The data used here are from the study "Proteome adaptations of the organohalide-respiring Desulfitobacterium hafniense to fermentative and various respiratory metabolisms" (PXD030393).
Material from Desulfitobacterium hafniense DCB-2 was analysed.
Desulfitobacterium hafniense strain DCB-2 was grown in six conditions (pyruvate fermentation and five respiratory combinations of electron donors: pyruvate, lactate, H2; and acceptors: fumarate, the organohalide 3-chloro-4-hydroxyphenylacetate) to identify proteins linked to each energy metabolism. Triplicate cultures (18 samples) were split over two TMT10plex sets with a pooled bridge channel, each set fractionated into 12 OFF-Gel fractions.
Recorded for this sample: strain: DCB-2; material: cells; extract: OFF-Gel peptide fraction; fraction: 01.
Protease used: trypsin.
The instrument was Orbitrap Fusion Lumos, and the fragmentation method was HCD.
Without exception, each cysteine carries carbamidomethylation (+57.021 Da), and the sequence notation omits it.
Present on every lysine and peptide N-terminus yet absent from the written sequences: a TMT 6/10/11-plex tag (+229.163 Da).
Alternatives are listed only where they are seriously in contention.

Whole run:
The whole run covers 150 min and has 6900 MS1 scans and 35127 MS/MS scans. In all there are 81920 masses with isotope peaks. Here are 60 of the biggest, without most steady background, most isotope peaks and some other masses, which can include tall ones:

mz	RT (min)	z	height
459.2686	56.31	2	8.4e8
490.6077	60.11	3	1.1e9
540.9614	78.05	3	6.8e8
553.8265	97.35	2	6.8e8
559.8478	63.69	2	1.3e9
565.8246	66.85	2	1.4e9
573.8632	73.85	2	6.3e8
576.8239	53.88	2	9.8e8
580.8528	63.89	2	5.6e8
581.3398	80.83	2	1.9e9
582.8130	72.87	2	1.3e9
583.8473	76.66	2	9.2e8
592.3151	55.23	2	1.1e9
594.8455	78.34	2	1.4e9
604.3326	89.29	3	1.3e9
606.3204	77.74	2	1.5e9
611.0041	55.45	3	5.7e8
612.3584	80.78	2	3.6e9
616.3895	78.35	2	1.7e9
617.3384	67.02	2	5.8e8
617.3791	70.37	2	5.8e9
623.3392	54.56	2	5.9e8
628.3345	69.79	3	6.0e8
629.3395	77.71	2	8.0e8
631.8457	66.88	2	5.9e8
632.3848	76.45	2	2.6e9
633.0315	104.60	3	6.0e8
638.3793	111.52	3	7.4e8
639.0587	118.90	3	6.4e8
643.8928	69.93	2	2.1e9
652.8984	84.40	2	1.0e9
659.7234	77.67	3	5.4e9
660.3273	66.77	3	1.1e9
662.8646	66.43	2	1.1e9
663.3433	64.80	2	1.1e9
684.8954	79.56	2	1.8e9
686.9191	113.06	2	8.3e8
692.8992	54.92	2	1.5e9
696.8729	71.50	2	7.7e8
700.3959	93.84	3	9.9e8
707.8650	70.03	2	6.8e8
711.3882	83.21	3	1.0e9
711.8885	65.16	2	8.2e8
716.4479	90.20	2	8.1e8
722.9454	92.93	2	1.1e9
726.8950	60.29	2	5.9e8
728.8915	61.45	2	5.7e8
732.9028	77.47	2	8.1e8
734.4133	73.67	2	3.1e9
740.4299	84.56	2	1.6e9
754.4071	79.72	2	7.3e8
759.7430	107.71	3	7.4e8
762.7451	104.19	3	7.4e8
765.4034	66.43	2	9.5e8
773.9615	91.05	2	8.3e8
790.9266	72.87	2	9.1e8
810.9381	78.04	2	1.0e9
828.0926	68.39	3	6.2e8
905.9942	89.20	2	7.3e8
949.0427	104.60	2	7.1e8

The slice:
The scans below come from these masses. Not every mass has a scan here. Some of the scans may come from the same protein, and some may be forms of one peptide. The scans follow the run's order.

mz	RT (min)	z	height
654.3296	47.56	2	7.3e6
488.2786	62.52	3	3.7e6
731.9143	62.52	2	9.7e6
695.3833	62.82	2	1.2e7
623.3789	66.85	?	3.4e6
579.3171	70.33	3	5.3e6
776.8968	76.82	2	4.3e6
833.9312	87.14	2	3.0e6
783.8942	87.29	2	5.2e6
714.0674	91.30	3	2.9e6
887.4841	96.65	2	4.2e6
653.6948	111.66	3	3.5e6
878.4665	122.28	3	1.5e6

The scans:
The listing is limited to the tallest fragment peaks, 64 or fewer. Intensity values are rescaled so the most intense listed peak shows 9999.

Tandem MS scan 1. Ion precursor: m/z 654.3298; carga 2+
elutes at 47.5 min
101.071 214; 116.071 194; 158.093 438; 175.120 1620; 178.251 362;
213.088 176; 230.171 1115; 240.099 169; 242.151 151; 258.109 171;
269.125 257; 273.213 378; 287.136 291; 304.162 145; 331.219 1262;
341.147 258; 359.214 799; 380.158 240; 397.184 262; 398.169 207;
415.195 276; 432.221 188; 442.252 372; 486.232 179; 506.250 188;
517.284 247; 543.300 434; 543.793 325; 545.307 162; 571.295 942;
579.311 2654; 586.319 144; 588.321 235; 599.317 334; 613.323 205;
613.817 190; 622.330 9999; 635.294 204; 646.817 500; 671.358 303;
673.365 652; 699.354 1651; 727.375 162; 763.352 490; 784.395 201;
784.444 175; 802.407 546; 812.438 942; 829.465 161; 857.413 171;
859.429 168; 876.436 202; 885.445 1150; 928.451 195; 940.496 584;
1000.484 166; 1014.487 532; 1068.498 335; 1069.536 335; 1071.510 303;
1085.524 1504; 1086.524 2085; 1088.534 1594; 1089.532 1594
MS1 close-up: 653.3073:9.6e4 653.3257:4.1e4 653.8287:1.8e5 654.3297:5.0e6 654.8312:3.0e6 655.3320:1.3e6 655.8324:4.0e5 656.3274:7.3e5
Candidate: EM(+15.99)EQLQER (99%)
Protein: Chromosome partition protein Smc (smc, B8FRR8)
Explained peaks: 175.120 [y1], 304.162 [y2], 432.221 [y3], 545.307 [y4], 673.365 [y5], 802.407 [y6], 359.214 [b1], 506.250 [b2], 635.294 [b3], 763.352 [b4], 876.436 [b5], 158.093 [y1-NH3], 287.136 [y2-NH3], 415.195 [y3-NH3], 784.395 [y6-H2O], 885.445 [y7-CH4SO], 442.252 [b2-CH4SO], 571.295 [b3-CH4SO], 699.354 [b4-CH4SO], 812.438 [b5-CH4SO], 940.496 [b6-CH4SO], 1069.536 [b7-CH4SO], 331.219 [a1], 622.330 [prec-CH4SO^2], 101.071 [immonium Q], 230.171 [intact tag]

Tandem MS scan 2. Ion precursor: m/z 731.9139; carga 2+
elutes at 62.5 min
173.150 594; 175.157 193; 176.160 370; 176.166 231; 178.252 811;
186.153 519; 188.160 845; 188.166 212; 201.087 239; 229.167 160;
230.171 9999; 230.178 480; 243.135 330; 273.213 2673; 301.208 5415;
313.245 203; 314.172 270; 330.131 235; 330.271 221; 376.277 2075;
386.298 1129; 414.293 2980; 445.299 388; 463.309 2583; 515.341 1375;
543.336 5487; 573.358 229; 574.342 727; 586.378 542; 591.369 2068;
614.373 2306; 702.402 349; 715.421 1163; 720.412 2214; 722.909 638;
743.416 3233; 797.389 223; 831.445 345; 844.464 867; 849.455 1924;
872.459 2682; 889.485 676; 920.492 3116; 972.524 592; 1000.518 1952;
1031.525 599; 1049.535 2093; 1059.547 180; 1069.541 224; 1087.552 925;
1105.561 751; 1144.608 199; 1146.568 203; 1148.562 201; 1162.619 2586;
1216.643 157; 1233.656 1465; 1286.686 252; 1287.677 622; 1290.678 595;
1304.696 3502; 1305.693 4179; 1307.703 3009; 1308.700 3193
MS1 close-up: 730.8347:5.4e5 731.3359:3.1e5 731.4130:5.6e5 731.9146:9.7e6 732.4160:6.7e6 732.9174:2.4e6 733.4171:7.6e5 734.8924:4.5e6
Candidate: ALEAEEQSK (99%)
Protein: Chromosome partition protein Smc (smc, B8FRR8)
Explained peaks: 376.277 [y1], 463.309 [y2], 591.369 [y3], 720.412 [y4], 849.455 [y5], 920.492 [y6], 1049.535 [y7], 1162.619 [y8], 301.208 [b1], 414.293 [b2], 543.336 [b3], 614.373 [b4], 743.416 [b5], 872.459 [b6], 1000.518 [b7], 1087.552 [b8], 445.299 [y2-H2O], 573.358 [y3-H2O], 574.342 [y3-NH3], 702.402 [y4-H2O], 831.445 [y5-H2O], 1031.525 [y7-H2O], 1144.608 [y8-H2O], 1069.541 [b8-H2O], 273.213 [a1], 386.298 [a2], 515.341 [a3], 586.378 [a4], 715.421 [a5], 844.464 [a6], 972.524 [a7], 722.909 [prec-H2O^2], 201.087 [internal EA], 243.135 [internal LE], 314.172 [internal LEA], 330.131 [internal EAE], 230.171 [intact tag]

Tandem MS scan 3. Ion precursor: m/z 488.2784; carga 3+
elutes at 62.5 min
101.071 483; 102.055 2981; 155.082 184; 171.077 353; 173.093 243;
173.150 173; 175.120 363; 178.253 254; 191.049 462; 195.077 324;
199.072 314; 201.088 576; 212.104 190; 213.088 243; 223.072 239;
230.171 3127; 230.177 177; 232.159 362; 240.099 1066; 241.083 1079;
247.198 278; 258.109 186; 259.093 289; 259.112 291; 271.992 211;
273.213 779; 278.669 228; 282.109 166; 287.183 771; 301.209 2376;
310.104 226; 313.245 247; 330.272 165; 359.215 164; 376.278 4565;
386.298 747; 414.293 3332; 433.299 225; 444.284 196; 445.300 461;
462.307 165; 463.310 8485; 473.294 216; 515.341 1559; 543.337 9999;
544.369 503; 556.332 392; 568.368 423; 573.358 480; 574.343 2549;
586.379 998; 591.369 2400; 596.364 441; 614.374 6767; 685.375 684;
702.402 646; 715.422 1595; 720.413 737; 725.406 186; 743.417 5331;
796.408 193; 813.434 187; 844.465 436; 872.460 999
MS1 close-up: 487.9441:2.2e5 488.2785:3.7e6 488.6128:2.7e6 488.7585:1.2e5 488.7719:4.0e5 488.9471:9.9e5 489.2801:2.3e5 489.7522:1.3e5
The same neutral mass as scan 2, at another charge and at about the same time. Recurring here: scan 2's b3, b4, b5, b6, y1, y2, y3 and y4.
Candidate: ALEAEEQSK (99%)
Protein: Chromosome partition protein Smc (smc, B8FRR8)
Explained peaks: 376.278 [y1], 463.310 [y2], 232.159 [y2^2], 591.369 [y3], 720.413 [y4], 301.209 [b1], 414.293 [b2], 543.337 [b3], 614.374 [b4], 743.417 [b5], 872.460 [b6], 445.300 [y2-H2O], 573.358 [y3-H2O], 574.343 [y3-NH3], 287.183 [y3-H2O^2], 702.402 [y4-H2O], 596.364 [b4-H2O], 725.406 [b5-H2O], 273.213 [a1], 386.298 [a2], 515.341 [a3], 586.379 [a4], 715.422 [a5], 844.465 [a6], 173.093 [internal EA-CO], 201.088 [internal EA], 240.099 [internal EQ-H2O], 241.083 [internal EE-H2O], 258.109 [internal EQ], 259.093 [internal EE], 101.071 [immonium Q], 102.055 [immonium E], 230.171 [intact tag]

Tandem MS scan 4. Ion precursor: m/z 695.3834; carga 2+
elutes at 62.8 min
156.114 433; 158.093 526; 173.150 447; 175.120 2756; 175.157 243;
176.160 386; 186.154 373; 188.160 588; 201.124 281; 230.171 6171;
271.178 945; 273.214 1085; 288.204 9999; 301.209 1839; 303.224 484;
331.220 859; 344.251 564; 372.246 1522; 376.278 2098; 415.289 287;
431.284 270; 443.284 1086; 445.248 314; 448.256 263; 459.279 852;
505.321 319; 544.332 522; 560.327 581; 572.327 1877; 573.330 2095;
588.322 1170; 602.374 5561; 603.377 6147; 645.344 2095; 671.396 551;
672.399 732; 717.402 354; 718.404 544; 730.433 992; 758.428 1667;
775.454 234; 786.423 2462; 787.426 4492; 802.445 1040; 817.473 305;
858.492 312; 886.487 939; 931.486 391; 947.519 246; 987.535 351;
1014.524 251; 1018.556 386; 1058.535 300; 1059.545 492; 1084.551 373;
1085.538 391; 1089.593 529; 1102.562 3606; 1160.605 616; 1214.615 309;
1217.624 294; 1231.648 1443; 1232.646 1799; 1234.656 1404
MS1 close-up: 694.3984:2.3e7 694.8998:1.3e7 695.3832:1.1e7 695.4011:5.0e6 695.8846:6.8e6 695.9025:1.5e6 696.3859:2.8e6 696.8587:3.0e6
Candidate: TQEGLQTDIR (99%)
Protein: Chromosome partition protein Smc (smc, B8FRR8)
Explained peaks: 175.120 [y1], 288.204 [y2], 802.445 [y7], 931.486 [y8], 1059.545 [y9], 331.220 [b1], 459.279 [b2], 588.322 [b3], 645.344 [b4], 758.428 [b5], 886.487 [b6], 987.535 [b7], 1102.562 [b8], 158.093 [y1-NH3], 271.178 [y2-NH3], 1084.551 [b8-H2O], 1085.538 [b8-NH3], 303.224 [a1], 431.284 [a2], 560.327 [a3], 730.433 [a5], 858.492 [a6], 230.171 [intact tag]
Probably mixed in: AAAEVDPEK (2+), giving 372.246 [b2], 376.278 [y1], 443.284 [b3], 505.321 [y2], 572.327 [b4], 602.374 [y3], 671.396 [b5], 717.402 [y4], 786.423 [b6]

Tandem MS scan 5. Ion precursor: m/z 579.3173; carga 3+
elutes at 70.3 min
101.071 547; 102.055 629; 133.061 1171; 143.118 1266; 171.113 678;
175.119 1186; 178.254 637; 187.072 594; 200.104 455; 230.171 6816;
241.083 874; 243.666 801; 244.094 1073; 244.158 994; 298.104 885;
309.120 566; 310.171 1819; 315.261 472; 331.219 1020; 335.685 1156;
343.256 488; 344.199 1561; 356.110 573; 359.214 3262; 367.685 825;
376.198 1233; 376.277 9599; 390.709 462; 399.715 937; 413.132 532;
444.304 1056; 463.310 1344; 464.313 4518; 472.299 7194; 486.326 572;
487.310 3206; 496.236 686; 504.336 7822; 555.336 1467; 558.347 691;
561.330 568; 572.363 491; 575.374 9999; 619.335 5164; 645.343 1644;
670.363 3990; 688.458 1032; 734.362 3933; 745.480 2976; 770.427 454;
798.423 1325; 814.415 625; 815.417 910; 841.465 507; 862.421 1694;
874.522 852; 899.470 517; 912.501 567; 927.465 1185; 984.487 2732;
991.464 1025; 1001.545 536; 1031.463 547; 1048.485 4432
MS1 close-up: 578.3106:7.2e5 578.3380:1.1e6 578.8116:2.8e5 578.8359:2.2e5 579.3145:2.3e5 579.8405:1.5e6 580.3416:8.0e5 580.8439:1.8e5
Candidate: ELM(+15.99)DQEGLAQK (99%)
Protein: Chromosome partition protein Smc (smc, B8FRR8)
Explained peaks: 376.277 [y1], 504.336 [y2], 575.374 [y3], 688.458 [y4], 745.480 [y5], 874.522 [y6], 359.214 [b1], 472.299 [b2], 619.335 [b3], 734.362 [b4], 862.421 [b5], 991.464 [b6], 1048.485 [b7], 486.326 [y2-H2O], 487.310 [y2-NH3], 244.158 [y2-NH3^2], 558.347 [y3-NH3], 555.336 [b3-CH4SO], 670.363 [b4-CH4SO], 798.423 [b5-CH4SO], 927.465 [b6-CH4SO], 984.487 [b7-CH4SO], 1031.463 [b7-NH3], 331.219 [a1], 444.304 [a2], 143.118 [internal GL-CO], 171.113 [internal GL], 187.072 [internal EG], 200.104 [internal AQ], 244.094 [internal DQ], 101.071 [immonium Q], 102.055 [immonium E], 230.171 [intact tag]

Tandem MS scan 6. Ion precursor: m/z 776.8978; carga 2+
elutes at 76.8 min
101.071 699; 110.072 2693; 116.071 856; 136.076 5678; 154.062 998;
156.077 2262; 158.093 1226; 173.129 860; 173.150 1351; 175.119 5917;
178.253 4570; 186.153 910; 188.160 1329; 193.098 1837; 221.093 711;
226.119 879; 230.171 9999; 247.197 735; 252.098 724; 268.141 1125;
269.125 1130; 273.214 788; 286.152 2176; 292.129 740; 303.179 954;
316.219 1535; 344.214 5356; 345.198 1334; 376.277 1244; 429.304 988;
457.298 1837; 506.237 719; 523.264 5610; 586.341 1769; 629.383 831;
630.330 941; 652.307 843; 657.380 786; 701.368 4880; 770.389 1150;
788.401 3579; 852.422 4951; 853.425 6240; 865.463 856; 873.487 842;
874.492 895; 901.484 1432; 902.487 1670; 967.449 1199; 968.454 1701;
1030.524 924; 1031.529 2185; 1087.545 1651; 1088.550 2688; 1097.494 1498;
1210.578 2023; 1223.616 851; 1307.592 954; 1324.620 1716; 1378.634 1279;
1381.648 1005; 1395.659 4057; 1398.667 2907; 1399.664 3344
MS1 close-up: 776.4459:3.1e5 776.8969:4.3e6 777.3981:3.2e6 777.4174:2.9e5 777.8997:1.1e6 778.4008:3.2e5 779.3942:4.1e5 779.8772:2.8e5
Candidate: NLEDSLEGYQR (99%)
Protein: Chromosome partition protein Smc (smc, B8FRR8)
Explained peaks: 175.119 [y1], 303.179 [y2], 523.264 [y4], 652.307 [y5], 852.422 [y7], 967.449 [y8], 344.214 [b1], 457.298 [b2], 586.341 [b3], 701.368 [b4], 788.401 [b5], 901.484 [b6], 1030.524 [b7], 1087.545 [b8], 158.093 [y1-NH3], 286.152 [y2-NH3], 506.237 [y4-NH3], 770.389 [b5-H2O], 316.219 [a1], 429.304 [a2], 873.487 [a6], 193.098 [internal GY-CO], 221.093 [internal GY], 292.129 [internal YQ], 101.071 [immonium Q], 136.076 [immonium Y], 230.171 [intact tag], 874.492 [a6 iso1]

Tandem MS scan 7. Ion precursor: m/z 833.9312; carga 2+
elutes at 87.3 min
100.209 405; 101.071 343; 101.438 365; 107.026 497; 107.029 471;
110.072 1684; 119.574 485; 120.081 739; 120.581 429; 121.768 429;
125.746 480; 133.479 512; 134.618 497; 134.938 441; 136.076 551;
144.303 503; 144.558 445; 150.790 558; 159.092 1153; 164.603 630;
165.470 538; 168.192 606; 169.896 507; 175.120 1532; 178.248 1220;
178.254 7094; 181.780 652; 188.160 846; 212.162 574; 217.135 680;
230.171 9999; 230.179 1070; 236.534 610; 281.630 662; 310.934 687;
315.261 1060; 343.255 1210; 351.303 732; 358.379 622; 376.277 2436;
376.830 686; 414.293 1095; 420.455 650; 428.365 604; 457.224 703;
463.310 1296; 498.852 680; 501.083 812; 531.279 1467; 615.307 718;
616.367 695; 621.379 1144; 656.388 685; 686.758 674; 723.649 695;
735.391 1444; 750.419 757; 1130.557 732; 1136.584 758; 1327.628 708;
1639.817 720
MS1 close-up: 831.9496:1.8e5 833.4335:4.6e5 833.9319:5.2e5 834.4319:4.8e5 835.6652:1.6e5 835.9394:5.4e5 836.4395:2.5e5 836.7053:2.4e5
Candidate: WDAEWETGSK (90%)
Protein: Chromosome partition protein Smc (smc, B8FRR8)
Explained peaks: 376.277 [y1], 463.310 [y2], 621.379 [y4], 750.419 [y5], 1136.584 [y8], 531.279 [b2], 159.092 [immonium W], 230.171 [intact tag]

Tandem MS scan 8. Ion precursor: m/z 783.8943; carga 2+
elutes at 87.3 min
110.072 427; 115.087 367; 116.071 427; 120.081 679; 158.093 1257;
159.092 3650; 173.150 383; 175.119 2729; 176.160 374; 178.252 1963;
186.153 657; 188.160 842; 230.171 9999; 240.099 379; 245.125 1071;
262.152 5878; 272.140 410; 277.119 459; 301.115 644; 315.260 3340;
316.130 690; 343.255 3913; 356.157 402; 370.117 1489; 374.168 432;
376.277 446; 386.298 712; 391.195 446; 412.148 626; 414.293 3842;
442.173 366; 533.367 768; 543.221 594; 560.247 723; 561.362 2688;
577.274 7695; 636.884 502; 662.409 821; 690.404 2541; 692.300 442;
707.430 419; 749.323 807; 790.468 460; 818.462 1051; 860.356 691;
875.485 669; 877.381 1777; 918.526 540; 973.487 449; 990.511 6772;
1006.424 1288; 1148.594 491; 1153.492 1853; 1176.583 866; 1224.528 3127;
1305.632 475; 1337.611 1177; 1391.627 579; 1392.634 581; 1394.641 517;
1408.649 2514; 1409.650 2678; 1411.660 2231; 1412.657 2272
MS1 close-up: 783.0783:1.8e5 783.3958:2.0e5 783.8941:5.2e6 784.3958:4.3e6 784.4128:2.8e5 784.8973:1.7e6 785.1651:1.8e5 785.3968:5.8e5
Candidate: LAFEQGDWESR (99%)
Protein: Chromosome partition protein Smc (smc, B8FRR8)
Explained peaks: 175.119 [y1], 262.152 [y2], 391.195 [y3], 577.274 [y4], 692.300 [y5], 749.323 [y6], 877.381 [y7], 1006.424 [y8], 1153.492 [y9], 1224.528 [y10], 343.255 [b1], 414.293 [b2], 561.362 [b3], 690.404 [b4], 818.462 [b5], 875.485 [b6], 990.511 [b7], 1176.583 [b8], 1305.632 [b9], 158.093 [y1-NH3], 245.125 [y2-NH3], 374.168 [y3-NH3], 560.247 [y4-NH3], 860.356 [y7-NH3], 973.487 [b7-NH3], 315.260 [a1], 386.298 [a2], 533.367 [a3], 662.409 [a4], 790.468 [a5], 1148.594 [a8], 277.119 [internal FE], 301.115 [internal QGD], 316.130 [internal WE], 120.081 [immonium F], 159.092 [immonium W], 230.171 [intact tag]

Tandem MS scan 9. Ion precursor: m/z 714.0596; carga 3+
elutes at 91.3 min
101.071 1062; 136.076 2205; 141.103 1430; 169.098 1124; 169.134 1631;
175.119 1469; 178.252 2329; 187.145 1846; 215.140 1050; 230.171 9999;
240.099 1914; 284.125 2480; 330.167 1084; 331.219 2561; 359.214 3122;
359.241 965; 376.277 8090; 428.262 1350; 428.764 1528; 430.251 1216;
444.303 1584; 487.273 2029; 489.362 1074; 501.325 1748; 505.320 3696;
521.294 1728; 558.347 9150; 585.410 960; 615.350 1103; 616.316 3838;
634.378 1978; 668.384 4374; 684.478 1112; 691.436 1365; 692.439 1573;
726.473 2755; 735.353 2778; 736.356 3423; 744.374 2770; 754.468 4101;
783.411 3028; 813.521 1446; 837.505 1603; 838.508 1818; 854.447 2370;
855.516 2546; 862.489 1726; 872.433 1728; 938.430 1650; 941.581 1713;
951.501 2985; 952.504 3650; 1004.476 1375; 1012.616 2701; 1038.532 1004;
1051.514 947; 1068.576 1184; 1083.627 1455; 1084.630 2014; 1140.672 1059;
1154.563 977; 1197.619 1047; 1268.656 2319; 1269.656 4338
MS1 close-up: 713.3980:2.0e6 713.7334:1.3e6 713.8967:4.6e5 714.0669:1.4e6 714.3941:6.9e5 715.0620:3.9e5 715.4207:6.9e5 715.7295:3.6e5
Candidate: EAGEQQQQAQEVLIALR (99%)
Protein: Chromosome partition protein Smc (smc, B8FRR8)
Explained peaks: 175.119 [y1], 359.241 [y3], 585.410 [y5], 684.478 [y6], 813.521 [y7], 941.581 [y8], 1012.616 [y9], 1140.672 [y10], 359.214 [b1], 430.251 [b2], 487.273 [b3], 616.316 [b4], 744.374 [b5], 872.433 [b6], 331.219 [a1], 101.071 [immonium Q], 230.171 [intact tag]

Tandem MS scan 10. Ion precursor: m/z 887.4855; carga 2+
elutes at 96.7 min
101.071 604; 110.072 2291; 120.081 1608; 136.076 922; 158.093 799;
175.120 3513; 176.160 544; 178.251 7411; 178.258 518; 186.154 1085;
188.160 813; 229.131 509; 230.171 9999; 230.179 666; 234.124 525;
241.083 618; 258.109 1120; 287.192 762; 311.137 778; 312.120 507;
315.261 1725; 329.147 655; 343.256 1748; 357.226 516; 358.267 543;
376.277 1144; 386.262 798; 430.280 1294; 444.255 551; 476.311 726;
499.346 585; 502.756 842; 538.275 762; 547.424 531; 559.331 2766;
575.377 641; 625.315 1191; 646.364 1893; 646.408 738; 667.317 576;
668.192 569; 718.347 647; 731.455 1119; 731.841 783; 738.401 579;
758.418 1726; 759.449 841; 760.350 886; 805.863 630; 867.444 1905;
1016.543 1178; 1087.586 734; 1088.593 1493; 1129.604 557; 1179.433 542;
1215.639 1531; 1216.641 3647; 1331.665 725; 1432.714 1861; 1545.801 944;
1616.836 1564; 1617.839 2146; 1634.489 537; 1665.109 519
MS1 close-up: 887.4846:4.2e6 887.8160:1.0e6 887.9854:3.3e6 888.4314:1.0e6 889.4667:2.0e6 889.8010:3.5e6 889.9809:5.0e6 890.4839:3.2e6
Candidate: LTDSIQEAQEALAR (99%)
Protein: Chromosome partition protein Smc (smc, B8FRR8)
Explained peaks: 175.120 [y1], 430.280 [y4], 758.418 [y7], 343.256 [b1], 559.331 [b3], 646.364 [b4], 759.449 [b5], 1016.543 [b7], 1087.586 [b8], 1215.639 [b9], 158.093 [y1-NH3], 229.131 [y2-NH3], 315.261 [a1], 731.455 [a5], 311.137 [internal QEA-H2O], 329.147 [internal QEA], 101.071 [immonium Q], 230.171 [intact tag]

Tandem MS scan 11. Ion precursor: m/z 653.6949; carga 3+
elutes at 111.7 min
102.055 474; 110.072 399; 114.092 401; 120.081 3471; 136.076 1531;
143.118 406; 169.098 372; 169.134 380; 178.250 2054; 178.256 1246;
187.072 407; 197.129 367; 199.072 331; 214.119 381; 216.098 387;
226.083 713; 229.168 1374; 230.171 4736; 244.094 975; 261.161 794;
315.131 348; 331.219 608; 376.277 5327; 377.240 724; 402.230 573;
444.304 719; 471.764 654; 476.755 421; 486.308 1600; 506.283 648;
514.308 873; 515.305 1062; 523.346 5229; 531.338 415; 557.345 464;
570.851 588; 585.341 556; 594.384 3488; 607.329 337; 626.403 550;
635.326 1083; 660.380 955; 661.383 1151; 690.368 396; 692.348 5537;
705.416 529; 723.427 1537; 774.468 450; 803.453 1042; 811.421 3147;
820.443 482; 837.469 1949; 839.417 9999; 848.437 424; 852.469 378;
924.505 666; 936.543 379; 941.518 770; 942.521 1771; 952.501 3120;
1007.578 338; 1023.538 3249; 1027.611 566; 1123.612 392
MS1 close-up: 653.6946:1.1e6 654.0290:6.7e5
Candidate: FEEGFIAVNEAFK (99%)
Protein: Chromosome partition protein Smc (smc, B8FRR8)
Explained peaks: 376.277 [y1], 523.346 [y2], 594.384 [y3], 723.427 [y4], 837.469 [y5], 936.543 [y6], 1007.578 [y7], 377.240 [b1], 506.283 [b2], 635.326 [b3], 692.348 [b4], 839.417 [b5], 952.501 [b6], 1023.538 [b7], 705.416 [y4-H2O], 820.443 [y5-NH3], 607.329 [a3], 811.421 [a5], 924.505 [a6], 187.072 [internal EG], 214.119 [internal VN], 216.098 [internal NE-CO], 226.083 [internal NE-H2O], 244.094 [internal NE], 261.161 [internal FI], 315.131 [internal NEA], 102.055 [immonium E], 120.081 [immonium F], 230.171 [intact tag]

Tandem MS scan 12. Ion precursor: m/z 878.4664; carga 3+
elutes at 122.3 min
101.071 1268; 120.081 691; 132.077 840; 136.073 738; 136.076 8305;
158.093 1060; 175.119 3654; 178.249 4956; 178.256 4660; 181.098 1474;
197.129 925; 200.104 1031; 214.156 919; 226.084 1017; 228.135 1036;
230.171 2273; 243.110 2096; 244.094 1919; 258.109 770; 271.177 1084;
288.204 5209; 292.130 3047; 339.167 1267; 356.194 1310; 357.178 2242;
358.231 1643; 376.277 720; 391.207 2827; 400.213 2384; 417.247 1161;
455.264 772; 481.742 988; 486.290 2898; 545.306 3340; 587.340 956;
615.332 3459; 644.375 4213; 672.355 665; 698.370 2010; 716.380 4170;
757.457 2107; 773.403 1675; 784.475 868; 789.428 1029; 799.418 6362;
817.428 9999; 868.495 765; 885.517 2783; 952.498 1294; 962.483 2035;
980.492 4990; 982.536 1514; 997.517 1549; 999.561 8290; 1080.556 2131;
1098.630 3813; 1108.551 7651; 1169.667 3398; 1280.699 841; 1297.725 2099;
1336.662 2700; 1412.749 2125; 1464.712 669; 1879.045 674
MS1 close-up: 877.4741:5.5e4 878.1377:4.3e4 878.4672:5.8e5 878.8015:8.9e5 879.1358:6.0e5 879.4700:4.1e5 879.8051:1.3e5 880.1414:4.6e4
Candidate: QQETTYQLDQAVNQIVQELR (99%)
Protein: Chromosome partition protein Smc (smc, B8FRR8)
Explained peaks: 175.119 [y1], 288.204 [y2], 417.247 [y3], 545.306 [y4], 644.375 [y5], 757.457 [y6], 885.517 [y7], 999.561 [y8], 1098.630 [y9], 1169.667 [y10], 1297.725 [y11], 1412.749 [y12], 358.231 [b1], 486.290 [b2], 615.332 [b3], 716.380 [b4], 817.428 [b5], 980.492 [b6], 1108.551 [b7], 1336.662 [b9], 1464.712 [b10], 158.093 [y1-NH3], 271.177 [y2-NH3], 868.495 [y7-NH3], 982.536 [y8-NH3], 1280.699 [y11-NH3], 698.370 [b4-H2O], 799.418 [b5-H2O], 962.483 [b6-H2O], 587.340 [a3], 789.428 [a5], 952.498 [a6], 1080.556 [a7], 200.104 [internal QA], 228.135 [internal VQ], 243.110 [internal NQ], 244.094 [internal DQ], 258.109 [internal QE], 292.130 [internal YQ], 356.194 [internal NQI], 357.178 [internal QLD], 455.264 [internal VNQI], 101.071 [immonium Q], 136.076 [immonium Y], 230.171 [intact tag]

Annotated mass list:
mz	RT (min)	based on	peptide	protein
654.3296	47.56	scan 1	EM(+15.99)EQLQER	smc
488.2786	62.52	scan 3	ALEAEEQSK	smc
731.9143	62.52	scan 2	ALEAEEQSK	smc
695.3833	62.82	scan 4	TQEGLQTDIR	smc
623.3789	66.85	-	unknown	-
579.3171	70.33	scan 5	ELM(+15.99)DQEGLAQK	smc
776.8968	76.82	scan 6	NLEDSLEGYQR	smc
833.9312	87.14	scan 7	WDAEWETGSK	smc
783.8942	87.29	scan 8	LAFEQGDWESR	smc
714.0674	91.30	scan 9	EAGEQQQQAQEVLIALR	smc
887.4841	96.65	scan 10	LTDSIQEAQEALAR	smc
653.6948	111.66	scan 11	FEEGFIAVNEAFK	smc
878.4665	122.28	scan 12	QQETTYQLDQAVNQIVQELR	smc

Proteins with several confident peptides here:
- Scans 1, 2, 3, 4, 5, 6, 7, 8, 9, 10, 11 and 12: 11 peptides of Chromosome partition protein Smc (smc, B8FRR8). These scans cover residues 294-313, 452-461, 504-514, 782-804, 815-822, 875-885, 888-904, 913-923, 945-954 and 1043-1055 of its 1198 residues.